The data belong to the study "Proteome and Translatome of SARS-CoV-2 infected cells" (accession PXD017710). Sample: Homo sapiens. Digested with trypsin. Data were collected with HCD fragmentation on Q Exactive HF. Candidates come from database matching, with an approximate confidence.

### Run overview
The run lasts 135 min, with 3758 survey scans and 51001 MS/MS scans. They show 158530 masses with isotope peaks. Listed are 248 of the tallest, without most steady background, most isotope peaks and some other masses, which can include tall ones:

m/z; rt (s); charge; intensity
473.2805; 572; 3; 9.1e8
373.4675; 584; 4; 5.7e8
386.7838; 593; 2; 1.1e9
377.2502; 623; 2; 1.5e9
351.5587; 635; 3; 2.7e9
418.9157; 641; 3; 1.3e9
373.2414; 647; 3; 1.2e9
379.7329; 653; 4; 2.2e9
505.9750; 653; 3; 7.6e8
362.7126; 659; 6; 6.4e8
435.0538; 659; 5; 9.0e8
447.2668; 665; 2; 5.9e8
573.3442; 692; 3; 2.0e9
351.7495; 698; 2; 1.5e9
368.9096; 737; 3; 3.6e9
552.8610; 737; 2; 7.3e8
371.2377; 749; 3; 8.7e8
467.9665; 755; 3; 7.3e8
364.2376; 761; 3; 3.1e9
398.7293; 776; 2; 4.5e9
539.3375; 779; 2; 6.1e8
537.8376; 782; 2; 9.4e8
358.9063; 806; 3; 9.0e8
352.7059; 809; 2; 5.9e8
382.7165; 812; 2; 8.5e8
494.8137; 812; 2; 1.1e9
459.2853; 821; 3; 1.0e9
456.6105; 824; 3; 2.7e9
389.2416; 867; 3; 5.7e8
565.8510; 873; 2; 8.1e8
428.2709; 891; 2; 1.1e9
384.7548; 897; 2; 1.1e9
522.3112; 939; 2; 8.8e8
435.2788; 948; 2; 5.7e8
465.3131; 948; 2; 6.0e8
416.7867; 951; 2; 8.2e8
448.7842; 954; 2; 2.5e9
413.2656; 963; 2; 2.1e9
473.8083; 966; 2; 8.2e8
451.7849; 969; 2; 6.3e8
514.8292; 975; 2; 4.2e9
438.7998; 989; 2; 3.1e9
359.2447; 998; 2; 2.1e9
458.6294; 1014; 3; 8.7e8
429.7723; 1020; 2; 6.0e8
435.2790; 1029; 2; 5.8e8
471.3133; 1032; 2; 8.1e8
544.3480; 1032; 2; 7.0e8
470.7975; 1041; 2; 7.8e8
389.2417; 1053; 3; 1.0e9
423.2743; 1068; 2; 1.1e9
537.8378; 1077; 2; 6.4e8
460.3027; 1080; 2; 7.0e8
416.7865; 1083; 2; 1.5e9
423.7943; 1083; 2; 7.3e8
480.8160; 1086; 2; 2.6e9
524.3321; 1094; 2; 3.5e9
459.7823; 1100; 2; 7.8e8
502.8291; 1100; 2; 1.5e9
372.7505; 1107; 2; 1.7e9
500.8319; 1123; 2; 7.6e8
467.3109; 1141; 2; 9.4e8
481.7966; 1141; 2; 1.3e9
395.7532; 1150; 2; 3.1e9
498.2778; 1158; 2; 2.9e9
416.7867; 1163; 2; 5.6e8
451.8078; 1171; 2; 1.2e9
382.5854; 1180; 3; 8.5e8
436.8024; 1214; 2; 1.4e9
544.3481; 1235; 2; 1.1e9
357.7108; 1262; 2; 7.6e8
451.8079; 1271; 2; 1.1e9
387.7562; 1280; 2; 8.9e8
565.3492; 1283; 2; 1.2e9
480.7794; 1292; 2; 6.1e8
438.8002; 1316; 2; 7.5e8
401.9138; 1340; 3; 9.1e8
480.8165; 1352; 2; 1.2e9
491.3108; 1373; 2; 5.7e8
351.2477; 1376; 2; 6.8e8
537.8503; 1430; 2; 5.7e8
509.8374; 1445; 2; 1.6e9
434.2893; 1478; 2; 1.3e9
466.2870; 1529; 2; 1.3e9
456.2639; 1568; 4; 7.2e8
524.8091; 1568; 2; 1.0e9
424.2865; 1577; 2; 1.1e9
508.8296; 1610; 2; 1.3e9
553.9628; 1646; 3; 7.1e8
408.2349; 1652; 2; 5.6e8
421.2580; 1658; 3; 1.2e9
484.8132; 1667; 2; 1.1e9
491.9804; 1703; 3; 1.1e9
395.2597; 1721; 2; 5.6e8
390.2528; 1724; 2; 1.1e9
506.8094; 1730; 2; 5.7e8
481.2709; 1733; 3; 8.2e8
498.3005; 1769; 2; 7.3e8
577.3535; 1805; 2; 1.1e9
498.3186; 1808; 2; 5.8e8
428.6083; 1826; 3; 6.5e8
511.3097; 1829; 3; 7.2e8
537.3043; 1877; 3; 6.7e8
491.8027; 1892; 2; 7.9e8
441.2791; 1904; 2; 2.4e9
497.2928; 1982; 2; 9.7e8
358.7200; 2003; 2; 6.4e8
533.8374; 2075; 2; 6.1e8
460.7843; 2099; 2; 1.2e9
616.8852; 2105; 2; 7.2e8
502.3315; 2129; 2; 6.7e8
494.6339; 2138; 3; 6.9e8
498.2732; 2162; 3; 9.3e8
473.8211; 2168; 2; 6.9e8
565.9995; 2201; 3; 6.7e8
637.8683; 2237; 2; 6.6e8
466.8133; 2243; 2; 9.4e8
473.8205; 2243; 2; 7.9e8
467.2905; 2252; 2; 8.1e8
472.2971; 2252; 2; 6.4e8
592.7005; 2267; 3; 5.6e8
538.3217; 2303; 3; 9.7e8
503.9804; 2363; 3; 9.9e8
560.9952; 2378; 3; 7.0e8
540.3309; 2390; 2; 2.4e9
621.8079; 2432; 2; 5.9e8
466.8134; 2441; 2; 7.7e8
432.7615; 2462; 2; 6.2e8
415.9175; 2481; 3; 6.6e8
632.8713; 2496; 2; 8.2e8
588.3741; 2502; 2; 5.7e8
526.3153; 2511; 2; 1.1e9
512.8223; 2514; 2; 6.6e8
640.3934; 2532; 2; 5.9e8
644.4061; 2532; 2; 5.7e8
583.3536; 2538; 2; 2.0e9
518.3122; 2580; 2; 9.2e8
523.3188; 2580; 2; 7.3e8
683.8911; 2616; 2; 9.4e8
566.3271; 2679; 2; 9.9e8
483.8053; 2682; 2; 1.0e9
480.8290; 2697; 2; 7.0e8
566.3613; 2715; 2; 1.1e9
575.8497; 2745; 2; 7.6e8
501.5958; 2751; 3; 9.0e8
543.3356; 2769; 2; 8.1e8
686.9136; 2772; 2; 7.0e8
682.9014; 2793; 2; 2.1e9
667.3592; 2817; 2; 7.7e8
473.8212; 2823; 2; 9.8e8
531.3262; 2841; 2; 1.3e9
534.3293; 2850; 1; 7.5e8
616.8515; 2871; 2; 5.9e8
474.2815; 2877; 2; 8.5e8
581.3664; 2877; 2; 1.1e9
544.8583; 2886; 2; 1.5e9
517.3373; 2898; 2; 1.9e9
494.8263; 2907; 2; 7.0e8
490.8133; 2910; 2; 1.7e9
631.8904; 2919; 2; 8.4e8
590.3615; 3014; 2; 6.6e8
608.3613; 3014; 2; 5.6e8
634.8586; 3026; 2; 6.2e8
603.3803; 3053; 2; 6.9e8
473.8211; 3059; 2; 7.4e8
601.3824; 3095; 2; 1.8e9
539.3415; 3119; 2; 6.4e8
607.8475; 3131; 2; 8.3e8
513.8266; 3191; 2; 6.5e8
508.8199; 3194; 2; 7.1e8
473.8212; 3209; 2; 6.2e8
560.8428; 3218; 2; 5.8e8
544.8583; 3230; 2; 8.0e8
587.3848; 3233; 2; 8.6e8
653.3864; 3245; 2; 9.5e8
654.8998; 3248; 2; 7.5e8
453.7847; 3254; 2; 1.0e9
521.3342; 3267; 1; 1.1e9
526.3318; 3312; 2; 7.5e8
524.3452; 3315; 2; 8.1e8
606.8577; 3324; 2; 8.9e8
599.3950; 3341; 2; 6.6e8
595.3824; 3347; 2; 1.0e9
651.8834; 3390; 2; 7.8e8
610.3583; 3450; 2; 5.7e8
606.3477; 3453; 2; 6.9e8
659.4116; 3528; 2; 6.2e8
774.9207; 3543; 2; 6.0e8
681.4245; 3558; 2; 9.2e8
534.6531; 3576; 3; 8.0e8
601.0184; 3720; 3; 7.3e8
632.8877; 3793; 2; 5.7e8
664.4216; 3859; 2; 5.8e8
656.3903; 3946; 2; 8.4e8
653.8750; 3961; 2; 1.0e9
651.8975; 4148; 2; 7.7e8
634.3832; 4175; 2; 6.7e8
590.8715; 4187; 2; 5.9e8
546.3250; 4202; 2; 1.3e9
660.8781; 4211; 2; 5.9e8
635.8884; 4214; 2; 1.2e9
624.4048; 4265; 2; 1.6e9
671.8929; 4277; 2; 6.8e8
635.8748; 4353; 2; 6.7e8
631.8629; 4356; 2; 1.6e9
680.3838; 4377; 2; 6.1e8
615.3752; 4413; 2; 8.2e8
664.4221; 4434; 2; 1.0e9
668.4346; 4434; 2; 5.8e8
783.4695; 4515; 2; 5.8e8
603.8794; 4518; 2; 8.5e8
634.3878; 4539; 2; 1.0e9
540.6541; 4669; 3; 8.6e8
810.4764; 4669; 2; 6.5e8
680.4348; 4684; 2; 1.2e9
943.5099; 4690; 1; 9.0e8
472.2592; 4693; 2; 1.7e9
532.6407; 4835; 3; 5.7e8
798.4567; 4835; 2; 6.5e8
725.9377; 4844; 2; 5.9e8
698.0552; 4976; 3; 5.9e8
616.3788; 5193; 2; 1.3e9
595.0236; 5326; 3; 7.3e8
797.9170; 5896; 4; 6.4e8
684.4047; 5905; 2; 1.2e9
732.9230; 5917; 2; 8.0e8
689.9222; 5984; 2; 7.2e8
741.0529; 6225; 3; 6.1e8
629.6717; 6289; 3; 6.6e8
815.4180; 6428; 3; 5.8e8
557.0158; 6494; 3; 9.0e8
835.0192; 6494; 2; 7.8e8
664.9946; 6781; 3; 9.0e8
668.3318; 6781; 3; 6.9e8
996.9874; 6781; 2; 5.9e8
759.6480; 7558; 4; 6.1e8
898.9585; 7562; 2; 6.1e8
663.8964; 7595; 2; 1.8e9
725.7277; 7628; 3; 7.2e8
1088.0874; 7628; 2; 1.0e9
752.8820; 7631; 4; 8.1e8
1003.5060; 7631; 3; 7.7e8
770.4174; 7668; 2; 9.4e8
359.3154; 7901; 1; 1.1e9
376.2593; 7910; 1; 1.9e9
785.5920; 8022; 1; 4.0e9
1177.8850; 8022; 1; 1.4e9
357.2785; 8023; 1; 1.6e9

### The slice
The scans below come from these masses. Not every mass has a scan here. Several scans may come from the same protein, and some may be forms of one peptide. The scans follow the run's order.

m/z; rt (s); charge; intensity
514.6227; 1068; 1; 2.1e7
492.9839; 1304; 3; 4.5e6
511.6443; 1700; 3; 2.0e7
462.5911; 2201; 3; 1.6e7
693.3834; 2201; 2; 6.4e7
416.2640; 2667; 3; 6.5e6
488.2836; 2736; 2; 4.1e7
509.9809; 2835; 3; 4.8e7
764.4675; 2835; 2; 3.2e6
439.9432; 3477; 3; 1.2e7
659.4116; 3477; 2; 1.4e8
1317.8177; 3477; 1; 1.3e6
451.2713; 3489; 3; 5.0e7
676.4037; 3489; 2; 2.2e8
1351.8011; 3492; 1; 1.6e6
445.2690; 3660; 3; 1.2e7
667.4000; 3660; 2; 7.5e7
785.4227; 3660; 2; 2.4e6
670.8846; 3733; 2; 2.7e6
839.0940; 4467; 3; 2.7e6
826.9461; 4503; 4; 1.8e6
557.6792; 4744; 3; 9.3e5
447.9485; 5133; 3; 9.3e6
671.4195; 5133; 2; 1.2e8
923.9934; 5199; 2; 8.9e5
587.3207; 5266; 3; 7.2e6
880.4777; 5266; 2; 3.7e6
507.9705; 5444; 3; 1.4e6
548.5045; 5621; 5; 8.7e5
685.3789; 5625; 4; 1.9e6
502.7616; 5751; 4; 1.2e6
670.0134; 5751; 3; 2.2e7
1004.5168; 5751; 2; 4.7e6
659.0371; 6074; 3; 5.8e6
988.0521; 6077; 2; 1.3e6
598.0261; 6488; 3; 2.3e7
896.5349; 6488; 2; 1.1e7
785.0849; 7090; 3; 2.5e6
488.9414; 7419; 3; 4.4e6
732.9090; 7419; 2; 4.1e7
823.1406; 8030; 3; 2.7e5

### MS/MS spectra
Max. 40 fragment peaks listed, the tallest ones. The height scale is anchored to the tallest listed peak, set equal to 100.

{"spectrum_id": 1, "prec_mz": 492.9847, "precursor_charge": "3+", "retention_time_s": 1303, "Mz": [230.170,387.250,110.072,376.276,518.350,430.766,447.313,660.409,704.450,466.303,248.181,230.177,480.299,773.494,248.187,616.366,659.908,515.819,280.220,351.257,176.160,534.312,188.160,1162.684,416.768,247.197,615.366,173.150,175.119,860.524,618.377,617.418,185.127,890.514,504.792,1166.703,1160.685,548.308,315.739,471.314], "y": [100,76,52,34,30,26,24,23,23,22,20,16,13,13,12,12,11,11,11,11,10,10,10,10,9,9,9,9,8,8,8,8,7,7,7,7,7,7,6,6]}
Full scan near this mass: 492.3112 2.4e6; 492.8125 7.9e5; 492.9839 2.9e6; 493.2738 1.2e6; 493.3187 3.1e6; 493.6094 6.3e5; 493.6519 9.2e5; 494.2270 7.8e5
Match: (tmt)-K(tmt)ADSVAAK(tmt) (secure, 99%)
Protein: Interferon-stimulated 20 kDa exonuclease-like 2 (ISG20L2, Q9H9L3)
Annotated peaks: 230.170 is whole tag | 387.250 is b3^2 | 376.276 is y1 | 518.350 is y3 | 430.766 is b4^2 | 447.313 is y2 | 704.450 is y5 | 480.299 is b5^2 | 773.494 is b3 | 515.819 is b6^2 | 860.524 is b4 | 617.418 is y4 | 890.514 is y7

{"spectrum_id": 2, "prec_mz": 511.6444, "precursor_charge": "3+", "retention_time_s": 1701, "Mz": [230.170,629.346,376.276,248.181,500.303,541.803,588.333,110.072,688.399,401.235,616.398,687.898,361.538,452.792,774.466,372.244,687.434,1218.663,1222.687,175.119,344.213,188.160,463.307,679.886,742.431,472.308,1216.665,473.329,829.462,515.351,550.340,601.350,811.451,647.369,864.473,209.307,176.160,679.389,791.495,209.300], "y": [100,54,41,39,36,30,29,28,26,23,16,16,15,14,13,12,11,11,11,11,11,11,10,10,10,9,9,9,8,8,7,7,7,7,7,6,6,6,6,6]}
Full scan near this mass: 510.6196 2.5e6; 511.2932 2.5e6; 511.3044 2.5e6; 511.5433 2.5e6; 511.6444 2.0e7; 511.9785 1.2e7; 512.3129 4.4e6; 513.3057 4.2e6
Match: (tmt)-NGVELSATRK(tmt) (secure, 99%)
Protein: Neuroplastin (NPTN, Q9Y639)
Annotated peaks: 230.170 is whole tag | 629.346 is b4 | 376.276 is y1 | 500.303 is b3 | 401.235 is b2 | 616.398 is y3-17 | 452.792 is y6^2 | 774.466 is y5-17 | 687.434 is y4-17 | 344.213 is b1 | 742.431 is b5 | 472.308 is a3 | 829.462 is b6 | 515.351 is y2-17 | 601.350 is a4 | 811.451 is b6-18 | 791.495 is y5

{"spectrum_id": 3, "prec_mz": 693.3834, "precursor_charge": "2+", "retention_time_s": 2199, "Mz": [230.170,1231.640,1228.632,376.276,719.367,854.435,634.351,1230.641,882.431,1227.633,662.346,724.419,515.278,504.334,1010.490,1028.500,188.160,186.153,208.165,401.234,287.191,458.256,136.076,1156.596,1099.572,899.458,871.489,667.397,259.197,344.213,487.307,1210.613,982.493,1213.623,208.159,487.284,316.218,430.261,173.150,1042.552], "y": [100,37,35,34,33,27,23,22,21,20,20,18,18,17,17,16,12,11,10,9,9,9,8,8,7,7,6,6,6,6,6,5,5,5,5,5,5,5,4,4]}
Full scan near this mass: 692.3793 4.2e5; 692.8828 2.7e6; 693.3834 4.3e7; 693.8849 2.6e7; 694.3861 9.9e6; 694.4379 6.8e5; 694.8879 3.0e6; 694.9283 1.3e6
Match: (tmt)-GGGGGFGYQK(tmt) (secure, 99%)
Protein: ATP-dependent RNA helicase DDX18 (DDX18, Q9NVP1)
Annotated peaks: 230.170 is whole tag | 376.276 is y1 | 719.367 is b7 | 854.435 is a8 | 634.351 is a6 | 882.431 is b8 | 662.346 is b6 | 724.419 is y4 | 515.278 is b5 | 504.334 is y2 | 1010.490 is b9 | 401.234 is b3 | 287.191 is b1 | 458.256 is b4 | 136.076 is Imm-Y | 1099.572 is y9 | 871.489 is y5 | 667.397 is y3 | 259.197 is a1 | 344.213 is b2 | 487.307 is y2-17 | 982.493 is a9 | 487.284 is a5 | 316.218 is a2 | 430.261 is a4 | 1042.552 is y8

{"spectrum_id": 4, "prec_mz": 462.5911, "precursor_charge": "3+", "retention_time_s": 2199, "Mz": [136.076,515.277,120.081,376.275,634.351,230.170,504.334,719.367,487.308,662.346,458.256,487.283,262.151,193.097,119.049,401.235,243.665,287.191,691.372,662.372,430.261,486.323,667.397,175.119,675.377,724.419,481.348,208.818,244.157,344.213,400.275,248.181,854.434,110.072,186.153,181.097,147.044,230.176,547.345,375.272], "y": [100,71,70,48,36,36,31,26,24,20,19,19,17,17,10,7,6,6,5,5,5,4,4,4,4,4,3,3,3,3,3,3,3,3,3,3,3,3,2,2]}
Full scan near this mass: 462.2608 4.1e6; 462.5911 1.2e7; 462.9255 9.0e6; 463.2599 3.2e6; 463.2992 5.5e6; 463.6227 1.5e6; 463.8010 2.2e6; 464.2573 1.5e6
Same neutral mass as scan 3, in a different charge state and at about the same time. The peaks in common include scan 3's b4, b5, b6, b7, y1, y2, y3 and y4.
Match: (tmt)-GGGGGFGYQK(tmt) (secure, 99%)
Protein: ATP-dependent RNA helicase DDX18 (DDX18, Q9NVP1)
Annotated peaks: 136.076 is Imm-Y | 515.277 is b5 | 120.081 is Imm-F | 376.275 is y1 | 634.351 is a6 | 230.170 is whole tag | 504.334 is y2 | 719.367 is b7 | 487.308 is y2-17 | 662.346 is b6 | 458.256 is b4 | 487.283 is a5 | 401.235 is b3 | 287.191 is b1 | 691.372 is a7 | 430.261 is a4 | 486.323 is y2-18 | 667.397 is y3 | 724.419 is y4 | 244.157 is y2-17^2 | 344.213 is b2

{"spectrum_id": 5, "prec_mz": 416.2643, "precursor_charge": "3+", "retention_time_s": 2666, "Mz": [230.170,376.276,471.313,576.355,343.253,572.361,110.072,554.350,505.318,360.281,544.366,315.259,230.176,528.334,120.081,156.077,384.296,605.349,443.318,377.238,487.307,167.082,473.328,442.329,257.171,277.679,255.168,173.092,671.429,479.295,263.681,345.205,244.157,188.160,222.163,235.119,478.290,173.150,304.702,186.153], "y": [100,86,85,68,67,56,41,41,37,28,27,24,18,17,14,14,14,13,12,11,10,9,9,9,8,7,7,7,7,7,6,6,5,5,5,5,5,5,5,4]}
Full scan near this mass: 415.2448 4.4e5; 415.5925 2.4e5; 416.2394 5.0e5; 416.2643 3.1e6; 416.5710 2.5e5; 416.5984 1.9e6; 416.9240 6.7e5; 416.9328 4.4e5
Match: (tmt)-LQTVAEK(tmt) (secure, 99%)
Protein: DNA damage-binding protein 1 (DDB1, Q16531)
Annotated peaks: 230.170 is whole tag | 376.276 is y1 | 471.313 is b2 | 576.355 is y3 | 343.253 is b1 | 572.361 is b3 | 554.350 is b3-18 | 505.318 is y2 | 544.366 is a3 | 315.259 is a1 | 443.318 is a2 | 487.307 is y2-18 | 671.429 is b4 | 244.157 is y2-18^2

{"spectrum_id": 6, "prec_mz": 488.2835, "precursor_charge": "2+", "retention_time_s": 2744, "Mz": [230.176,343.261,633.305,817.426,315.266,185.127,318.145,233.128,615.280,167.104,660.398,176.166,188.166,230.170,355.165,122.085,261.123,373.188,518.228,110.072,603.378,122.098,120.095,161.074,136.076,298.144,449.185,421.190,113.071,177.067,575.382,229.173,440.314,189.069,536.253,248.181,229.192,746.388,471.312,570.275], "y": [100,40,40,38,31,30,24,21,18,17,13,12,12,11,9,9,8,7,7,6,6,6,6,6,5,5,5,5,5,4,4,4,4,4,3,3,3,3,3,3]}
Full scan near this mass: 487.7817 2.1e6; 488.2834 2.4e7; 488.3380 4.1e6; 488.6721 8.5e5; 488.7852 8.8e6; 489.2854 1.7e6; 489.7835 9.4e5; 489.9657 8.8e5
Match: no confident match

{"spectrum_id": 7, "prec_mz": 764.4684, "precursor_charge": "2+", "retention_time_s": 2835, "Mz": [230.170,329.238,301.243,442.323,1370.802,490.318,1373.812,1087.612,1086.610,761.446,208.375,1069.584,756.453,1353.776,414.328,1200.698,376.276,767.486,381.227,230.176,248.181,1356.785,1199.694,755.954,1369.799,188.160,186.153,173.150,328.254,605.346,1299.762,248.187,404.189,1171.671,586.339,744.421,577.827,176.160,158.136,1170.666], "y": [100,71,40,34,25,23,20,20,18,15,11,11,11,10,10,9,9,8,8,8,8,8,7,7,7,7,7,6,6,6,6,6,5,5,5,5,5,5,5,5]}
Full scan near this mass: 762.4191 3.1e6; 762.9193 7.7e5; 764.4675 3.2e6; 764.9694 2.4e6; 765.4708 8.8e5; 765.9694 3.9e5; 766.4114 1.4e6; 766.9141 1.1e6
Match: (tmt)-VIPLDRDNK(tmt) (secure, 99%)
Protein: DNA damage-binding protein 1 (DDB1, Q16531)
Annotated peaks: 230.170 is whole tag | 329.238 is b1 | 301.243 is a1 | 442.323 is b2 | 490.318 is y2 | 1087.612 is y7 M+1 | 1086.610 is y7 | 761.446 is y4 | 1069.584 is y7-17 | 756.453 is parent-17^2 M+1 | 414.328 is a2 | 1200.698 is y8 M+1 | 376.276 is y1 | 767.486 is b5 | 381.227 is y4^2 | 1199.694 is y8 | 755.954 is parent-17^2 | 605.346 is y3 | 744.421 is y4-17

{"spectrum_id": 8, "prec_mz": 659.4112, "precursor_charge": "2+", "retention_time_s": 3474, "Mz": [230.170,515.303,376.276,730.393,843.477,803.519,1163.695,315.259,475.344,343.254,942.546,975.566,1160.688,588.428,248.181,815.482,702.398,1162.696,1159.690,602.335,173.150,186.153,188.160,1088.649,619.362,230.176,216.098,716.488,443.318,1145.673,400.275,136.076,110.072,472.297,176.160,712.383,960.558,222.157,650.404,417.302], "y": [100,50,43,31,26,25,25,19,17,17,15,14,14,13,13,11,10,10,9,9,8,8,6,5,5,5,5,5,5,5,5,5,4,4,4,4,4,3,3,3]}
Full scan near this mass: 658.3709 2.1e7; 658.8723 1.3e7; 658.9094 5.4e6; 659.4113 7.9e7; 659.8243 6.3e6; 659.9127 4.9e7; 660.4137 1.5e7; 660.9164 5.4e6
Match: (tmt)-LGDSQLVK(tmt) (secure, 99%)
Protein: DNA damage-binding protein 1 (DDB1, Q16531)
Annotated peaks: 230.170 is whole tag | 515.303 is b3 | 376.276 is y1 | 730.393 is b5 | 843.477 is b6 | 803.519 is y5 | 315.259 is a1 | 475.344 is y2 | 343.254 is b1 | 942.546 is b7 | 975.566 is y7 | 588.428 is y3 | 815.482 is a6 | 702.398 is a5 | 602.335 is b4 | 216.098 is internal-SQ | 716.488 is y4 | 400.275 is b2 | 712.383 is b5-18 | 650.404 is parent-18^2

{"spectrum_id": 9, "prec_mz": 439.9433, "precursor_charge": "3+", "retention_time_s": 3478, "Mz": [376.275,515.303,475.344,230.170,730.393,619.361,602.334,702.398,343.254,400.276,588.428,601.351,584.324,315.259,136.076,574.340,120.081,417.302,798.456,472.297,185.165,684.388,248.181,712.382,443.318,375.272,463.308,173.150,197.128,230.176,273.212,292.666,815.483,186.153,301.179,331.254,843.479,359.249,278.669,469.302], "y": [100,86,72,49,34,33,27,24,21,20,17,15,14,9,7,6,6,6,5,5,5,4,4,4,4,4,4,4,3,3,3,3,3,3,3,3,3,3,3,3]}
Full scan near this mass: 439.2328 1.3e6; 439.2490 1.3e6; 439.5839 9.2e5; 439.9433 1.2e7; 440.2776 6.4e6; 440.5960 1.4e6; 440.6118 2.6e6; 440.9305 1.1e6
The same neutral mass as scan 8, at another charge and at about the same time. The peaks in common include scan 8's b2, b3, b4, b5, b6, y1, y2 and y3.
Match: (tmt)-LGDSQLVK(tmt) (secure, 99%)
Protein: DNA damage-binding protein 1 (DDB1, Q16531)
Annotated peaks: 376.275 is y1 | 515.303 is b3 | 475.344 is y2 | 230.170 is whole tag | 730.393 is b5 | 602.334 is b4 | 702.398 is a5 | 343.254 is b1 | 400.276 is b2 | 588.428 is y3 | 584.324 is b4-18 | 315.259 is a1 | 574.340 is a4 | 712.382 is b5-18 | 815.483 is a6 | 843.479 is b6 | 359.249 is y1-17

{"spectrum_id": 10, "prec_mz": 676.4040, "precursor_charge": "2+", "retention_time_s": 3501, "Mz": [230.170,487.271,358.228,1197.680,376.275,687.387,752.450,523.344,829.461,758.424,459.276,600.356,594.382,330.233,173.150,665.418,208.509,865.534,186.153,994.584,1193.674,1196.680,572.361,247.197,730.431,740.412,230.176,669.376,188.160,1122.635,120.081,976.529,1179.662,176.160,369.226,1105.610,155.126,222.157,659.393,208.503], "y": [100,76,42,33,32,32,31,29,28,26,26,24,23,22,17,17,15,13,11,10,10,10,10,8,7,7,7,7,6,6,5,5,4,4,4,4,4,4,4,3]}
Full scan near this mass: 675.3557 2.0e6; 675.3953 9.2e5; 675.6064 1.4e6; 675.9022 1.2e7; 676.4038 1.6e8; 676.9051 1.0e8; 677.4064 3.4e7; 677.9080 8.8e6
Match: (tmt)-QEISAAFK(tmt) (secure, 99%)
Protein: Annexin A5 (ANXA5, P08758)
Annotated peaks: 230.170 is whole tag | 487.271 is b2 | 358.228 is b1 | 376.275 is y1 | 687.387 is b4 | 752.450 is y5 | 523.344 is y2 | 829.461 is b6 | 758.424 is b5 | 459.276 is a2 | 600.356 is b3 | 594.382 is y3 | 330.233 is a1 | 665.418 is y4 | 865.534 is y6 | 994.584 is y7 | 572.361 is a3 | 730.431 is a5 | 740.412 is b5-18 | 669.376 is b4-18 | 120.081 is Imm-F | 976.529 is b7 | 659.393 is a4

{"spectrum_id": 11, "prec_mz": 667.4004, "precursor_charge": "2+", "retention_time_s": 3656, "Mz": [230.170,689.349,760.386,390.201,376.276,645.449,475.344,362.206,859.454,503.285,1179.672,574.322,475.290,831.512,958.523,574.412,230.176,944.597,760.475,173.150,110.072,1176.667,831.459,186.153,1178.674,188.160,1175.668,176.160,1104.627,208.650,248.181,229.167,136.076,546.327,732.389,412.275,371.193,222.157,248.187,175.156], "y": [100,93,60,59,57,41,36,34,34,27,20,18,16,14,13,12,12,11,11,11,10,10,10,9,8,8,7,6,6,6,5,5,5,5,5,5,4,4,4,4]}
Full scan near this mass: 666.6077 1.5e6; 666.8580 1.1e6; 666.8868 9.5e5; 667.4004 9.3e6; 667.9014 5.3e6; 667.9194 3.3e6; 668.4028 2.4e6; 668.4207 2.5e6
Match: (tmt)-C(cam)LADAVVK(tmt) (secure, 99%)
Protein: MICOS complex subunit MIC10 (MICOS10, Q5TGZ0)
Annotated peaks: 230.170 is whole tag | 689.349 is b4 | 760.386 is b5 | 390.201 is b1 | 376.276 is y1 | 645.449 is y4 | 475.344 is y2 | 362.206 is a1 | 859.454 is b6 | 503.285 is b2 | 574.322 is b3 | 475.290 is a2 | 831.512 is y6 | 958.523 is b7 | 574.412 is y3 | 944.597 is y7 | 760.475 is y5 | 831.459 is a6 | 546.327 is a3 | 732.389 is a5 | 371.193 is internal-LADA

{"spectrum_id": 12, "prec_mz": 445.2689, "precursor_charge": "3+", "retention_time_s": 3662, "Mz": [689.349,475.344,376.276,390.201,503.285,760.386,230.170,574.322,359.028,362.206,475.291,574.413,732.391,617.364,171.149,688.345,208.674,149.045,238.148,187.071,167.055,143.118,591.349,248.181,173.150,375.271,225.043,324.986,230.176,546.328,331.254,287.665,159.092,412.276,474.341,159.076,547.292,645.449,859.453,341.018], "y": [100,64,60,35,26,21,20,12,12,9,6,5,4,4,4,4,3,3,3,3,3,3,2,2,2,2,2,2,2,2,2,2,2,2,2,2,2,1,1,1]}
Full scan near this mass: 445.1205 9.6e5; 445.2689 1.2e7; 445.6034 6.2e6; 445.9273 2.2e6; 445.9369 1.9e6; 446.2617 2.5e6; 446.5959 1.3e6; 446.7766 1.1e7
The same neutral mass as scan 11, in a different charge state and at about the same time. Shared peaks include scan 11's b3, b4, b5, b6, y1, y2, y3 and y4.
Match: (tmt)-C(cam)LADAVVK(tmt) (secure, 99%)
Protein: MICOS complex subunit MIC10 (MICOS10, Q5TGZ0)
Annotated peaks: 689.349 is b4 | 475.344 is y2 | 376.276 is y1 | 390.201 is b1 | 503.285 is b2 | 760.386 is b5 | 230.170 is whole tag | 574.322 is b3 | 362.206 is a1 | 475.291 is a2 | 574.413 is y3 | 732.391 is a5 | 187.071 is internal-AD | 546.328 is a3 | 159.076 is internal-AD-28 | 645.449 is y4 | 859.453 is b6

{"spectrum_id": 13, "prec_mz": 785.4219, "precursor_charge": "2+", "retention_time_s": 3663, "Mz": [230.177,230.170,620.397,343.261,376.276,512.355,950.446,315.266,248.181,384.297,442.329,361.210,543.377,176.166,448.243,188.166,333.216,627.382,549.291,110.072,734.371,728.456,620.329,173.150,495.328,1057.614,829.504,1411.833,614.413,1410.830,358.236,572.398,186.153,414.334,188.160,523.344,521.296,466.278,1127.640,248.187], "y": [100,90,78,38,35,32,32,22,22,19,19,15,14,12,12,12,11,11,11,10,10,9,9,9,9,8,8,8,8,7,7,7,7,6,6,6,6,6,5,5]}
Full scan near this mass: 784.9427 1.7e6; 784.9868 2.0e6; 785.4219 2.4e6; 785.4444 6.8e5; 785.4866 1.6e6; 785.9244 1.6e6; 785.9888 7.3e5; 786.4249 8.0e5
Match: (tmt)-MSTANTDPFK(tmt) (secure, 99%)
Protein: Gamma-tubulin complex component 2 (TUBGCP2, Q9BSJ2)
Annotated peaks: 230.170 is whole tag | 620.397 is y3 | 376.276 is y1 | 950.446 is b7 | 361.210 is b1 | 448.243 is b2 | 333.216 is a1 | 549.291 is b3 | 734.371 is b5 | 620.329 is b4 | 523.344 is y2 | 521.296 is a3

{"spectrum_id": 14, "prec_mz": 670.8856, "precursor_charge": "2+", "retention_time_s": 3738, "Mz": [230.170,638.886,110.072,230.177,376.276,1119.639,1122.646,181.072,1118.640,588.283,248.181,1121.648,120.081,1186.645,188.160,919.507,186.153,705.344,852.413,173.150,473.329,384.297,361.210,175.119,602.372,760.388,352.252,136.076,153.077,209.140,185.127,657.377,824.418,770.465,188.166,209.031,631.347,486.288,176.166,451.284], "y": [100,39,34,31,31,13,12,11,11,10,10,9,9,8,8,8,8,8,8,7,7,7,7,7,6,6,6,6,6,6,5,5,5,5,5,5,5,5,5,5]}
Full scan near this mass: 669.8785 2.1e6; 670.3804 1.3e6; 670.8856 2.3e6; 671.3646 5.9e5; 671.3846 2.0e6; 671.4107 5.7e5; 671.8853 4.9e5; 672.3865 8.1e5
Match: (tmt)-MQSEFIK(tmt) (favoured, 70%)
Protein: Protein kintoun (DNAAF2, Q9NVR5), if the peptide is right
Annotated peaks: 230.170 is whole tag | 376.276 is y1 | 120.081 is Imm-F | 705.344 is b4 | 852.413 is b5 | 361.210 is b1 | 824.418 is a5

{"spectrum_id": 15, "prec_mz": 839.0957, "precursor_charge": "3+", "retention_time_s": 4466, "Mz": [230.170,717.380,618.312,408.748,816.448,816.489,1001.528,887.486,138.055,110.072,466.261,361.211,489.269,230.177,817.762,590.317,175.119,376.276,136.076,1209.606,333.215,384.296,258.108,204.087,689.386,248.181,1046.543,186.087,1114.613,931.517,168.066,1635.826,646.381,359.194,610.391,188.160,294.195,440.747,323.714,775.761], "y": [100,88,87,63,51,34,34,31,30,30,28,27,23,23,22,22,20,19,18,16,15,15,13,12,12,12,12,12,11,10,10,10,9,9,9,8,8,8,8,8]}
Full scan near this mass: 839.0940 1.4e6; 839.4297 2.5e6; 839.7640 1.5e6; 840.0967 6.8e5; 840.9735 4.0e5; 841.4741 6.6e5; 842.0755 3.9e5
Match: (tmt)-MQEVVANLQYDDGSGM(ox)K(tmt)R (secure, 99%)
Protein: DNA damage-binding protein 1 (DDB1, Q16531)
Annotated peaks: 230.170 is whole tag | 717.380 is b4 | 618.312 is b3 | 408.748 is y6-64^2 | 816.448 is b5 | 816.489 is y6-64 | 1001.528 is b7 | 887.486 is b6 | 361.211 is b1 | 489.269 is b2 | 817.762 is parent-64^3 | 590.317 is a3 | 175.119 is y1 | 136.076 is Imm-Y | 1209.606 is y9-64 | 333.215 is a1 | 258.108 is internal-QE | 689.386 is a4 | 1046.543 is y8-64 | 186.087 is internal-AN | 1114.613 is b8 | 931.517 is y7-64 | 1635.826 is y13-64 | 440.747 is y6^2

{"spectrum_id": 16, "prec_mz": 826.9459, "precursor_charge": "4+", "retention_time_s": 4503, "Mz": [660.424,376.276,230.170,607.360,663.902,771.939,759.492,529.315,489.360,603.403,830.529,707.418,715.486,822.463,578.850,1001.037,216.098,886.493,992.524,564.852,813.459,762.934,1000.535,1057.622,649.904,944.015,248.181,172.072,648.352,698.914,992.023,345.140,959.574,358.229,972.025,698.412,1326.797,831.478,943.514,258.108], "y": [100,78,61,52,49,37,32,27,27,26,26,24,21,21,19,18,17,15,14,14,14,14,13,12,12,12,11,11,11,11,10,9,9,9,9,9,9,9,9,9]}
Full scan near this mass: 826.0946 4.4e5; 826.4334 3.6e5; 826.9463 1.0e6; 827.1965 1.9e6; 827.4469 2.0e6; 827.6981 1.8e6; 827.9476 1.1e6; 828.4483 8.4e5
Match: (tmt)-QK(tmt)PMNVGLSETQNGGMSQEAVGNIK(tmt) (secure, 99%)
Protein: ATP-dependent RNA helicase DDX18 (DDX18, Q9NVP1)
Annotated peaks: 660.424 is y4 | 376.276 is y1 | 230.170 is whole tag | 607.360 is b7^2 | 663.902 is b8^2 | 771.939 is b10^2 | 759.492 is y5 | 529.315 is b5^2 | 489.360 is y2 | 603.403 is y3 | 830.529 is y6 | 707.418 is b9^2 | 715.486 is b2 | 822.463 is b11^2 | 578.850 is b6^2 | 1001.037 is b15^2 M+1 | 216.098 is internal-SQ | 886.493 is b12^2 | 992.524 is b15-17^2 M+1 | 813.459 is b11-18^2 | 762.934 is b10-18^2 | 1000.535 is b15^2 | 1057.622 is b5 | 944.015 is b13^2 M+1 | 172.072 is internal-NG | 698.914 is b9-18^2 M+1 | 992.023 is b15-17^2 | 345.140 is internal-SQE | 959.574 is y7 | 358.229 is b1 | 972.025 is b14^2 | 698.412 is b9-18^2 | 1326.797 is b8 | 943.514 is b13^2 | 258.108 is internal-QE

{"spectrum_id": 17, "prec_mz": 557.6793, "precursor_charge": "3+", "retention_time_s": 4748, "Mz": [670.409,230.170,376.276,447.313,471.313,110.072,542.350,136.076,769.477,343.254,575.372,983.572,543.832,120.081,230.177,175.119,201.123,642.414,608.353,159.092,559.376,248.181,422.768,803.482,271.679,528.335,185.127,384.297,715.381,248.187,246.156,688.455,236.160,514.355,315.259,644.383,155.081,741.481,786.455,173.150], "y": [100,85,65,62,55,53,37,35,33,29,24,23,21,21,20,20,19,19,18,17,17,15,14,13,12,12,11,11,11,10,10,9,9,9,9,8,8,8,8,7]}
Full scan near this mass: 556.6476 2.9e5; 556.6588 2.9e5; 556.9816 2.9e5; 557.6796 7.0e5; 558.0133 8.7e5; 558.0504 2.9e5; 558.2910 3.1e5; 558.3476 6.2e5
Match: (tmt)-LQAQVVDLQAK(tmt) (secure, 99%)
Protein: FYVE and coiled-coil domain-containing protein 1 (FYCO1, Q9BQS8)
Annotated peaks: 670.409 is b4 | 230.170 is whole tag | 376.276 is y1 | 447.313 is y2 | 471.313 is b2 | 542.350 is b3 | 769.477 is b5 | 343.254 is b1 | 575.372 is y3 | 983.572 is b7 | 642.414 is a4 | 803.482 is y5 | 688.455 is y4 | 514.355 is a3 | 315.259 is a1 | 741.481 is a5 | 786.455 is y5-17

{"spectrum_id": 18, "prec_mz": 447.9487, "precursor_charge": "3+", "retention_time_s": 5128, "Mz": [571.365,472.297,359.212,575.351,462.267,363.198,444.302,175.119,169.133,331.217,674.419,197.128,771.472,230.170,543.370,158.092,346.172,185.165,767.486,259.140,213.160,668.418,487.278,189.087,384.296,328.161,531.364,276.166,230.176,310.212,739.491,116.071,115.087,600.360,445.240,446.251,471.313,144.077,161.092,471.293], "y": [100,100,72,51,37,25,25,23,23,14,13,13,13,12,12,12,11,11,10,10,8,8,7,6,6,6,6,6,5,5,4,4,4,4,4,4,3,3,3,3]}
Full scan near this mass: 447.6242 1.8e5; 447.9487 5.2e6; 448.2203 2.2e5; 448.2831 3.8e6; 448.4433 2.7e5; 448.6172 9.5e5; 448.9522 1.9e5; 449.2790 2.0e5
Match: (tmt)-EIVPVLVSTR (secure, 99%)
Protein: Acetyl-CoA acetyltransferase, cytosolic (ACAT2, Q9BWD1)
Annotated peaks: 571.365 is b3 | 472.297 is b2 | 359.212 is b1 | 575.351 is y5 | 462.267 is y4 | 363.198 is y3 | 444.302 is a2 | 175.119 is y1 | 169.133 is internal-VP-28 | 331.217 is a1 | 674.419 is y6 | 197.128 is internal-VP | 771.472 is y7 | 230.170 is whole tag | 543.370 is a3 | 158.092 is y1-17 | 346.172 is y3-17 | 185.165 is internal-IV-28 | 767.486 is b5 | 259.140 is y2-17 | 213.160 is internal-IV | 668.418 is b4 | 189.087 is internal-ST | 276.166 is y2 | 310.212 is internal-IVP | 739.491 is a5 | 445.240 is y4-17 | 161.092 is internal-ST-28

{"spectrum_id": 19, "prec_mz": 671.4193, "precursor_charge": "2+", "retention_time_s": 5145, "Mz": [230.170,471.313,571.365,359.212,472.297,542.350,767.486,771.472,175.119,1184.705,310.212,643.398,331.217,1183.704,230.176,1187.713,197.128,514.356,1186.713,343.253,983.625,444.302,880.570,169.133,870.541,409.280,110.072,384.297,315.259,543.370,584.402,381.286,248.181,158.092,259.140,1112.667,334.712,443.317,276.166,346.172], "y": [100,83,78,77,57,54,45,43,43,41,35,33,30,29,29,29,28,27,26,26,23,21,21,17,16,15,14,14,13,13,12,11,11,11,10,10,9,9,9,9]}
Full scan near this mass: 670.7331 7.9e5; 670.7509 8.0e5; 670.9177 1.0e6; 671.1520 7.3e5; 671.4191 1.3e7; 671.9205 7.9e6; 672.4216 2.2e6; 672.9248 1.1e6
The same neutral mass as scan 18, at another charge and at about the same time. Shared peaks include that scan's b1, b2, b3, b5, y1, y2 and y7.
Match: (tmt)-EIVPVLVSTR (secure, 99%)
Protein: Acetyl-CoA acetyltransferase, cytosolic (ACAT2, Q9BWD1)
Annotated peaks: 230.170 is whole tag | 571.365 is b3 | 359.212 is b1 | 472.297 is b2 | 767.486 is b5 | 771.472 is y7 | 175.119 is y1 | 310.212 is internal-IVP | 331.217 is a1 | 197.128 is internal-VP | 983.625 is y9 | 444.302 is a2 | 880.570 is b6 | 169.133 is internal-VP-28 | 870.541 is y8 | 409.280 is internal-IVPV | 543.370 is a3 | 158.092 is y1-17 | 259.140 is y2-17 | 276.166 is y2 | 346.172 is y3-17

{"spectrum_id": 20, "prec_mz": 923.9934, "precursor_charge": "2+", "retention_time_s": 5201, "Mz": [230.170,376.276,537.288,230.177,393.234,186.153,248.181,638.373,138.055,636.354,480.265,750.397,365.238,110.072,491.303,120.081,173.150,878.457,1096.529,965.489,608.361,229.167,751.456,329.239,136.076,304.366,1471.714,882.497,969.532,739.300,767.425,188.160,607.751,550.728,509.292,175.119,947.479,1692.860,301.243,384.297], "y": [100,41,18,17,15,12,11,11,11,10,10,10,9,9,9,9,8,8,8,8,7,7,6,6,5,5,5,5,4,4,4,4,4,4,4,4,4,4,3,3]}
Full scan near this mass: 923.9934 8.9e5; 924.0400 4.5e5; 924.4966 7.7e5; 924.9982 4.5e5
Match: (tmt)-YSGVNQSMLFDK(tmt) (secure, 99%)
Protein: ATPase family AAA domain-containing protein 2 (ATAD2, Q6PL18)
Annotated peaks: 230.170 is whole tag | 376.276 is y1 | 537.288 is b3 | 393.234 is b1 | 638.373 is y3 | 636.354 is b4 | 480.265 is b2 | 750.397 is b5 | 365.238 is a1 | 491.303 is y2 | 120.081 is Imm-F | 878.457 is b6 | 1096.529 is b8 | 965.489 is b7 | 608.361 is a4 | 751.456 is y4 | 136.076 is Imm-Y | 1471.714 is b11 | 882.497 is y5 | 969.532 is y6 | 509.292 is a3 | 947.479 is b7-18

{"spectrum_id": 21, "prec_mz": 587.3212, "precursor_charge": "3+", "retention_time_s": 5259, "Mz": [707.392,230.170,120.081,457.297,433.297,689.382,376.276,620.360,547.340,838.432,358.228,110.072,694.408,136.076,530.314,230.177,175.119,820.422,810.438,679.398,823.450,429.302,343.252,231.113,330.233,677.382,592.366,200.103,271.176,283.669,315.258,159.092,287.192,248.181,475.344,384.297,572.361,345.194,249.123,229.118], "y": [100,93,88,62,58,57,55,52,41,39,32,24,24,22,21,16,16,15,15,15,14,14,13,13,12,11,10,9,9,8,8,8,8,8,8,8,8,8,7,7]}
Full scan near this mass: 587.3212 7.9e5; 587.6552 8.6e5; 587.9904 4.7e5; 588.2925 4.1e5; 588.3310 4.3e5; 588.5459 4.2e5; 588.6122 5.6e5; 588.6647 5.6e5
Match: (tmt)-GAVYSMVEFNGK(tmt) (secure, 99%)
Protein: DNA damage-binding protein 1 (DDB1, Q16531)
Annotated peaks: 707.392 is b5 | 230.170 is whole tag | 120.081 is Imm-F | 457.297 is b3 | 433.297 is y2 | 689.382 is b5-18 | 376.276 is y1 | 620.360 is b4 | 547.340 is y3 | 838.432 is b6 | 358.228 is b2 | 694.408 is y4 | 136.076 is Imm-Y | 530.314 is y3-17 | 820.422 is b6-18 | 810.438 is a6 | 679.398 is a5 | 823.450 is y5 | 429.302 is a3 | 330.233 is a2 | 677.382 is y4-17 | 592.366 is a4 | 287.192 is b1 | 229.118 is internal-VE

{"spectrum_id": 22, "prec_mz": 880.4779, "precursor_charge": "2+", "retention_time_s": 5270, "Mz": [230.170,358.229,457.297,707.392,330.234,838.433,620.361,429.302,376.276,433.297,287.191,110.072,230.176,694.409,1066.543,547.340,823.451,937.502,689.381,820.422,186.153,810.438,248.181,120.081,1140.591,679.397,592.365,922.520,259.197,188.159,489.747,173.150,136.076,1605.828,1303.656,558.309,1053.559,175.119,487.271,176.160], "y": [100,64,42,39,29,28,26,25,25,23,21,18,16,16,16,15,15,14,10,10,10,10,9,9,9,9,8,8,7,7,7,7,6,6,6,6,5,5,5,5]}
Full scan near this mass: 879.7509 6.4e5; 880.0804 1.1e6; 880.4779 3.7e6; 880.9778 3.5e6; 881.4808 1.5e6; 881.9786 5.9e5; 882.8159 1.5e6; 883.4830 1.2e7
The same neutral mass as scan 21, in a different charge state and at about the same time. The peaks in common include scan 21's b4, b5, b6, y1, y2, y3, y4 and y5.
Match: (tmt)-GAVYSMVEFNGK(tmt) (secure, 99%)
Protein: DNA damage-binding protein 1 (DDB1, Q16531)
Annotated peaks: 230.170 is whole tag | 358.229 is b2 | 457.297 is b3 | 707.392 is b5 | 330.234 is a2 | 838.433 is b6 | 620.361 is b4 | 429.302 is a3 | 376.276 is y1 | 433.297 is y2 | 287.191 is b1 | 694.409 is y4 | 1066.543 is b8 | 547.340 is y3 | 823.451 is y5 | 937.502 is b7 | 689.381 is b5-18 | 820.422 is b6-18 | 810.438 is a6 | 120.081 is Imm-F | 1140.591 is y8 | 679.397 is a5 | 592.365 is a4 | 922.520 is y6 | 259.197 is a1 | 136.076 is Imm-Y | 1303.656 is y9 | 1053.559 is y7

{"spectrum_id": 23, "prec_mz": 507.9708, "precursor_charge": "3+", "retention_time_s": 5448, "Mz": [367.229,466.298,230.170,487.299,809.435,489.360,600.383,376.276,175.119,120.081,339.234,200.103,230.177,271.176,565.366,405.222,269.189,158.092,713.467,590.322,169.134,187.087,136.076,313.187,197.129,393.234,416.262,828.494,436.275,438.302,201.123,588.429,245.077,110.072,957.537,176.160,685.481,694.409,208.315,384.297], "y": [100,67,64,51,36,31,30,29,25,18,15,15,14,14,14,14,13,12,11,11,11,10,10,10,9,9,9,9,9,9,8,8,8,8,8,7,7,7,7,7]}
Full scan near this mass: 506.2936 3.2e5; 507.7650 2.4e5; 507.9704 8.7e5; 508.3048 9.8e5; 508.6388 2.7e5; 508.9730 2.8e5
Match: (tmt)-HVVEDLIAQIR (secure, 99%)
Protein: Neprilysin (MME, P08473)
Annotated peaks: 367.229 is b1 | 466.298 is b2 | 230.170 is whole tag | 487.299 is y4 | 809.435 is b5 | 600.383 is y5 | 175.119 is y1 | 339.234 is a1 | 200.103 is internal-AQ | 271.176 is y2-17 | 565.366 is b3 | 405.222 is b5^2 | 158.092 is y1-17 | 713.467 is y6 | 313.187 is internal-IAQ | 416.262 is y3 | 828.494 is y7 | 438.302 is a2 | 245.077 is internal-ED | 110.072 is Imm-H | 957.537 is y8 | 694.409 is b4

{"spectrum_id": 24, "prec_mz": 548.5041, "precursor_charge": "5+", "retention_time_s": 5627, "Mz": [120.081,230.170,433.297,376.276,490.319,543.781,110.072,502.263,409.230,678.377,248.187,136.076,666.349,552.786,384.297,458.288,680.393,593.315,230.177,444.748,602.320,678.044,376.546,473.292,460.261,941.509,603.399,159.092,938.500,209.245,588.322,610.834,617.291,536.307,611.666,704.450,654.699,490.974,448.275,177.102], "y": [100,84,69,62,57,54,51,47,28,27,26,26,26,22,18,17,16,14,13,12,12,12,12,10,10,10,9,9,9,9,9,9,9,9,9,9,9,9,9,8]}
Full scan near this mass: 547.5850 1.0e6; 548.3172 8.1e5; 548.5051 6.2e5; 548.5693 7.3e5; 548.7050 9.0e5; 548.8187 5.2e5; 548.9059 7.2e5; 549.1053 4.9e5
Match: (tmt)-HLAEHADTVQLVSGFEATINK(tmt) (secure, 99%)
Protein: Gamma-tubulin complex component 2 (TUBGCP2, Q9BSJ2)
Annotated peaks: 120.081 is Imm-F | 230.170 is whole tag | 376.276 is y1 | 490.319 is y2 | 543.781 is b8-18^2 | 110.072 is Imm-H | 502.263 is b7^2 | 409.230 is b5^2 | 666.349 is b10^2 | 552.786 is b8^2 | 680.393 is b4 | 593.315 is b9-18^2 | 444.748 is b6^2 | 602.320 is b9^2 | 473.292 is y2-17 | 603.399 is y3 | 704.450 is y4

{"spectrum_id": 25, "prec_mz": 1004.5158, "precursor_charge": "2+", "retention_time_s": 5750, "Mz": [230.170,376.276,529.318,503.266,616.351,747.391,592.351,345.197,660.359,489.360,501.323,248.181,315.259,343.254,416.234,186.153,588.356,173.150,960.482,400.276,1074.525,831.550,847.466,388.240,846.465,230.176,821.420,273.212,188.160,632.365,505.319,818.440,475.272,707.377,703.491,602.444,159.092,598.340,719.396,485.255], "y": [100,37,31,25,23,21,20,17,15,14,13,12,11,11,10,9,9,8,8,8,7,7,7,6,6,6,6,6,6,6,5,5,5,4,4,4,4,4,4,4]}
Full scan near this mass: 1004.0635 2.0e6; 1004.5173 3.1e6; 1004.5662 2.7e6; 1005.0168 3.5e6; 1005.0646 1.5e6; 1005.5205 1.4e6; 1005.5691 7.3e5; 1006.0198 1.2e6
Match: (tmt)-LGEMWNNLNDSEK(tmt) (secure, 99%)
Protein: High mobility group protein B3 (HMGB3, O15347)
Annotated peaks: 230.170 is whole tag | 376.276 is y1 | 529.318 is b3 | 592.351 is y3 | 660.359 is b4 | 501.323 is a3 | 315.259 is a1 | 343.254 is b1 | 960.482 is b6 | 400.276 is b2 | 1074.525 is b7 | 821.420 is y5 | 632.365 is a4 | 505.319 is y2 | 707.377 is y4 | 159.092 is Imm-W
Looks chimeric with: (tmt)-DASLMVTNDGATILK(tmt)/2 at m/z 1004.07, with 416.234 is b2 | 489.360 is y2 | 503.266 is b3 | 602.444 is y3 | 616.351 is b4 | 703.491 is y4 | 747.391 is b5 | 831.550 is y6 | 846.465 is b6

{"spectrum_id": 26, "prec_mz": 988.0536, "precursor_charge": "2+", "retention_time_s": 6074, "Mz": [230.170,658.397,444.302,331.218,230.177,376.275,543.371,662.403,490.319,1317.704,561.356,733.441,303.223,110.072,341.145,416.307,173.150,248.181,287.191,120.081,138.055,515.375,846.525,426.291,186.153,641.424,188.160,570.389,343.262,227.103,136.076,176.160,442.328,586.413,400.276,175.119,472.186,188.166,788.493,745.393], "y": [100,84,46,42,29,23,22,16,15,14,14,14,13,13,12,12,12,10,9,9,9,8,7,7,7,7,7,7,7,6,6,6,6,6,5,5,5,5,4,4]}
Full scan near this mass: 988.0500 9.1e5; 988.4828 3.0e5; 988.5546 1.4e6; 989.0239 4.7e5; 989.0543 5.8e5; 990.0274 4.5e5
Match: (tmt)-TLVDPENMLATANK(tmt) (secure, 99%)
Protein: Serine/threonine-protein phosphatase 4 regulatory subunit 3A (PPP4R3A, Q6IN85)
Annotated peaks: 230.170 is whole tag | 658.397 is b4 | 444.302 is b2 | 331.218 is b1 | 376.275 is y1 | 543.371 is b3 | 662.403 is y4 | 490.319 is y2 | 1317.704 is y10 | 561.356 is y3 | 733.441 is y5 | 303.223 is a1 | 341.145 is internal-PEN | 416.307 is a2 | 515.375 is a3 | 846.525 is y6 | 426.291 is b2-18 | 227.103 is internal-PE | 472.186 is internal-PENM

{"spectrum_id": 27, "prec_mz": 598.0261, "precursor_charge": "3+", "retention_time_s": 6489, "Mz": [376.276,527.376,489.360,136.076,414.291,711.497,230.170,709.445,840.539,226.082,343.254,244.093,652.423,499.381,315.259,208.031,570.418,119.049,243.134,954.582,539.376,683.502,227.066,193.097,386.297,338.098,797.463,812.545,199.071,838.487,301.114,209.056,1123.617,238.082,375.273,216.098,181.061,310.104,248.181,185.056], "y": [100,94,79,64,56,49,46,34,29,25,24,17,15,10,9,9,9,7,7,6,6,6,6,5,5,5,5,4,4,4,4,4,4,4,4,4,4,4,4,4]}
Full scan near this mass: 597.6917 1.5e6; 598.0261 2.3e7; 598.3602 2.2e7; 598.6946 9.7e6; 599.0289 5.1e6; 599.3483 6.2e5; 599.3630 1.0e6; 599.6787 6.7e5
Match: (tmt)-LALALENEGYIK(tmt) (secure, 99%)
Protein: Serine/threonine-protein phosphatase 4 regulatory subunit 3A (PPP4R3A, Q6IN85) (or a close relative)
Annotated peaks: 376.276 is y1 | 527.376 is b3 | 489.360 is y2 | 136.076 is Imm-Y | 414.291 is b2 | 711.497 is b5 | 230.170 is whole tag | 709.445 is y4 | 840.539 is b6 | 226.082 is internal-EN-18 | 343.254 is b1 | 244.093 is internal-EN | 652.423 is y3 | 499.381 is a3 | 315.259 is a1 | 243.134 is internal-LE | 954.582 is b7 | 683.502 is a5 | 386.297 is a2 | 812.545 is a6 | 838.487 is y5 | 301.114 is internal-NEG | 1123.617 is b9-17 | 216.098 is internal-EN-28

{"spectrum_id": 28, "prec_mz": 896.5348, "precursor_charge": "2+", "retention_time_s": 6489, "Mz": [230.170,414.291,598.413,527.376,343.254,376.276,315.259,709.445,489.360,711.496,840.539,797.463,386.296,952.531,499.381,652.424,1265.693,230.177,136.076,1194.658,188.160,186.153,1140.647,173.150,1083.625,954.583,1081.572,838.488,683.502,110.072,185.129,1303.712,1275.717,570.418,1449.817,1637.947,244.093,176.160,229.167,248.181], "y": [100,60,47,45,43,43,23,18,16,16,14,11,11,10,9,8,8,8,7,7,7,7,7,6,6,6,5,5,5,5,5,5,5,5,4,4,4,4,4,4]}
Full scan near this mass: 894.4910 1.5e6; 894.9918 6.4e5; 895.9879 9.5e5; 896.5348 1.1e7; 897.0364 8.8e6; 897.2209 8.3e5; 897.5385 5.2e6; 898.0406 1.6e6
Same neutral mass as scan 27, at another charge and at about the same time. Recurring here: that scan's b5, b6, b7, y1, y2, y3, y4 and y5.
Match: (tmt)-LALALENEGYIK(tmt) (secure, 99%)
Protein: Serine/threonine-protein phosphatase 4 regulatory subunit 3A (PPP4R3A, Q6IN85) (or a close relative)
Annotated peaks: 230.170 is whole tag | 414.291 is b2 | 598.413 is b4 | 527.376 is b3 | 343.254 is b1 | 376.276 is y1 | 315.259 is a1 | 709.445 is y4 | 489.360 is y2 | 711.496 is b5 | 840.539 is b6 | 386.296 is a2 | 952.531 is y6 | 499.381 is a3 | 652.424 is y3 | 1265.693 is y9 | 136.076 is Imm-Y | 1194.658 is y8 | 1140.647 is b9 | 1083.625 is b8 | 954.583 is b7 | 1081.572 is y7 | 838.488 is y5 | 683.502 is a5 | 185.129 is internal-AL | 1303.712 is b10 | 1275.717 is a10 | 570.418 is a4 | 1449.817 is y11 | 244.093 is internal-EN

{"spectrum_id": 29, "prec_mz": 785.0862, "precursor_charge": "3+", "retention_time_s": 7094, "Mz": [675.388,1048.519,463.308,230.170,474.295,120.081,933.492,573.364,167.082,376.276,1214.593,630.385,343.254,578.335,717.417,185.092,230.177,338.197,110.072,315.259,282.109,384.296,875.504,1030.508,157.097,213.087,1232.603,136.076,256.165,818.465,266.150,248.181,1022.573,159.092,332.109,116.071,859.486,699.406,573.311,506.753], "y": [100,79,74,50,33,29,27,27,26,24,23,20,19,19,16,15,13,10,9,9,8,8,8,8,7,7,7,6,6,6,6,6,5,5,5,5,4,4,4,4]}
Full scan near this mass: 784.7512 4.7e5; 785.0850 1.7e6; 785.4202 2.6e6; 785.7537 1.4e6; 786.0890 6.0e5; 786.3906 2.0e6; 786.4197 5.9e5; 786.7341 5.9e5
Match: (tmt)-IMVGSTDDPSVFSLPDSK(tmt) (secure, 99%)
Protein: 5'-AMP-activated protein kinase subunit beta-2 (PRKAB2, O43741)
Annotated peaks: 675.388 is y4 | 1048.519 is b8 | 463.308 is y2 | 230.170 is whole tag | 474.295 is b2 | 120.081 is Imm-F | 933.492 is b7 | 573.364 is b3 | 167.082 is internal-PS-18 | 376.276 is y1 | 1214.593 is b10-18 | 630.385 is b4 | 343.254 is b1 | 578.335 is y3 | 717.417 is b5 | 185.092 is internal-PS | 338.197 is y4^2 | 315.259 is a1 | 875.504 is y6 | 1030.508 is b8-18 | 157.097 is internal-VG | 213.087 is internal-DP | 1232.603 is b10 | 818.465 is b6 | 1022.573 is y7 | 332.109 is internal-TDD | 699.406 is b5-18

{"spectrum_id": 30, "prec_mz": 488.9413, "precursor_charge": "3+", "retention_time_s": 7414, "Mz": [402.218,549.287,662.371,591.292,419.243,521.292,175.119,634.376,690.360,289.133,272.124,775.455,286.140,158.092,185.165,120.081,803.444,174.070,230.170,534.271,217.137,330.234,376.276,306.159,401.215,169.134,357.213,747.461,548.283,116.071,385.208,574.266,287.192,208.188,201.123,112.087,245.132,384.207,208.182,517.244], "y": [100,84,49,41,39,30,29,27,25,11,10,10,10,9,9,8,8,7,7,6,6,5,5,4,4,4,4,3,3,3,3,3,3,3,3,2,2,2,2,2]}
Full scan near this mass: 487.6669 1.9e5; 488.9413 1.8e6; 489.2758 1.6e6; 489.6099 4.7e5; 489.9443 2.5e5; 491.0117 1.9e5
Match: (tmt)-GDFILVGDLMR (secure, 99%)
Protein: DNA damage-binding protein 1 (DDB1, Q16531)
Annotated peaks: 402.218 is b2 | 549.287 is b3 | 662.371 is b4 | 591.292 is y5 | 419.243 is y3 | 521.292 is a3 | 175.119 is y1 | 634.376 is a4 | 690.360 is y6 | 289.133 is y2-17 | 272.124 is internal-VGD | 775.455 is b5 | 286.140 is internal-GDL | 158.092 is y1-17 | 120.081 is Imm-F | 803.444 is y7 | 230.170 is whole tag | 534.271 is y4 | 217.137 is internal-LM-28 | 306.159 is y2 | 747.461 is a5 | 385.208 is internal-LVGD | 574.266 is y5-17 | 287.192 is b1 | 112.087 is Imm-R-17 | 245.132 is internal-LM | 384.207 is b2-18 | 517.244 is y4-17

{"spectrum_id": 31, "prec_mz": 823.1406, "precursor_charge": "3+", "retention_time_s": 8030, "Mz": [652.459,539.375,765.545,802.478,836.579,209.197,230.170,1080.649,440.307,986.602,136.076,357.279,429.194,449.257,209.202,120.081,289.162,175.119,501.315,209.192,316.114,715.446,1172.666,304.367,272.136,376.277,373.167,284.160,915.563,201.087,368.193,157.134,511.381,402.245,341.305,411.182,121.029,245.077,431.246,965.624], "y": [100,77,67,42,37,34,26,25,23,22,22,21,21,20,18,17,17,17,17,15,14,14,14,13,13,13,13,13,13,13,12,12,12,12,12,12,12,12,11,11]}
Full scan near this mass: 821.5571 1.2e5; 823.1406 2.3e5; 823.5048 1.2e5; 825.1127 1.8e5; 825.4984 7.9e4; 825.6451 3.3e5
Match: no reliable match

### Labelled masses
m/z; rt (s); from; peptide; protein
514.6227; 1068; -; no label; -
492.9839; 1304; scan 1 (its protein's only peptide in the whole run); (tmt)-K(tmt)ADSVAAK(tmt); ISG20L2 (rests on one peptide)
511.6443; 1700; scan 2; (tmt)-NGVELSATRK(tmt); NPTN
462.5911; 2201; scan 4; (tmt)-GGGGGFGYQK(tmt); DDX18
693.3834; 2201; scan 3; (tmt)-GGGGGFGYQK(tmt); DDX18
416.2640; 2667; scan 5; (tmt)-LQTVAEK(tmt); DDB1
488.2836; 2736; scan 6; no label; -
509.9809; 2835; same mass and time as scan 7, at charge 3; (tmt)-VIPLDRDNK(tmt); DDB1
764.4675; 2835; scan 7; (tmt)-VIPLDRDNK(tmt); DDB1
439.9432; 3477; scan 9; (tmt)-LGDSQLVK(tmt); DDB1
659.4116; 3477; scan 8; (tmt)-LGDSQLVK(tmt); DDB1
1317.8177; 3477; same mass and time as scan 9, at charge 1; (tmt)-LGDSQLVK(tmt); DDB1
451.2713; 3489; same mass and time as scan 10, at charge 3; (tmt)-QEISAAFK(tmt); ANXA5
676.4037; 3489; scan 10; (tmt)-QEISAAFK(tmt); ANXA5
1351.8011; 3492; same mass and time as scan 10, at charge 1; (tmt)-QEISAAFK(tmt); ANXA5
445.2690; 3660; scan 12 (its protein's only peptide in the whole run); (tmt)-C(cam)LADAVVK(tmt); MICOS10 (rests on one peptide)
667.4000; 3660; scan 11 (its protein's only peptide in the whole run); (tmt)-C(cam)LADAVVK(tmt); MICOS10 (rests on one peptide)
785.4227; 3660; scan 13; (tmt)-MSTANTDPFK(tmt); TUBGCP2
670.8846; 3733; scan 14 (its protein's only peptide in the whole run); (tmt)-MQSEFIK(tmt) (uncertain); DNAAF2, if the peptide is right (rests on one peptide)
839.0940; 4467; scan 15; (tmt)-MQEVVANLQYDDGSGM(ox)K(tmt)R; DDB1
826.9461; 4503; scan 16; (tmt)-QK(tmt)PMNVGLSETQNGGMSQEAVGNIK(tmt); DDX18
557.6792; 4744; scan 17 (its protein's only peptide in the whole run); (tmt)-LQAQVVDLQAK(tmt); FYCO1 (rests on one peptide)
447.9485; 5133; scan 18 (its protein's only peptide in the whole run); (tmt)-EIVPVLVSTR; ACAT2 (rests on one peptide)
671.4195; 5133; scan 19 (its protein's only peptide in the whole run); (tmt)-EIVPVLVSTR; ACAT2 (rests on one peptide)
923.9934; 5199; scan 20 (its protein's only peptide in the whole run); (tmt)-YSGVNQSMLFDK(tmt); ATAD2 (rests on one peptide)
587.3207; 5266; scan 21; (tmt)-GAVYSMVEFNGK(tmt); DDB1
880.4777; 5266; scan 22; (tmt)-GAVYSMVEFNGK(tmt); DDB1
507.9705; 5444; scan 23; (tmt)-HVVEDLIAQIR; MME
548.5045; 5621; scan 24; (tmt)-HLAEHADTVQLVSGFEATINK(tmt); TUBGCP2
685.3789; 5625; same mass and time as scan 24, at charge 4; (tmt)-HLAEHADTVQLVSGFEATINK(tmt); TUBGCP2
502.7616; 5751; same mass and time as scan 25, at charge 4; (tmt)-LGEMWNNLNDSEK(tmt); HMGB3
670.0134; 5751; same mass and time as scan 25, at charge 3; (tmt)-LGEMWNNLNDSEK(tmt); HMGB3
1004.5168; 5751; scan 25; (tmt)-LGEMWNNLNDSEK(tmt); HMGB3
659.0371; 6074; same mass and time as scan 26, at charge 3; (tmt)-TLVDPENMLATANK(tmt); PPP4R3A
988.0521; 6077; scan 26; (tmt)-TLVDPENMLATANK(tmt); PPP4R3A
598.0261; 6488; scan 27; (tmt)-LALALENEGYIK(tmt); PPP4R3A (or a close relative)
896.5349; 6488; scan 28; (tmt)-LALALENEGYIK(tmt); PPP4R3A (or a close relative)
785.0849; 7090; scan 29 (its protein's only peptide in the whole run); (tmt)-IMVGSTDDPSVFSLPDSK(tmt); PRKAB2 (rests on one peptide)
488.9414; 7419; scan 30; (tmt)-GDFILVGDLMR; DDB1
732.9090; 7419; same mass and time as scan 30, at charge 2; (tmt)-GDFILVGDLMR; DDB1
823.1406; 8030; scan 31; no label; -

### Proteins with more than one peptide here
- Scans 3, 4 and 16: 2 peptides of ATP-dependent RNA helicase DDX18 (DDX18, Q9NVP1). These scans cover residues 58-82 and 636-645 of its 670 residues.
- Scans 5, 7, 8, 9, 15, 21, 22 and 30: 6 peptides of DNA damage-binding protein 1 (DDB1, Q16531). These scans cover residues 142-150, 328-335, 858-864, 868-879, 918-928 and 1105-1122 of its 1140 residues.
- Scans 13 and 24: 2 peptides of Gamma-tubulin complex component 2 (TUBGCP2, Q9BSJ2). These scans cover residues 561-570 and 804-824 of its 902 residues.
- Scans 26, 27 and 28: 2 peptides of Serine/threonine-protein phosphatase 4 regulatory subunit 3A (PPP4R3A, Q6IN85). These scans cover residues 160-171 and 454-467 of its 833 residues. 1 of the peptides could also come from a close relative.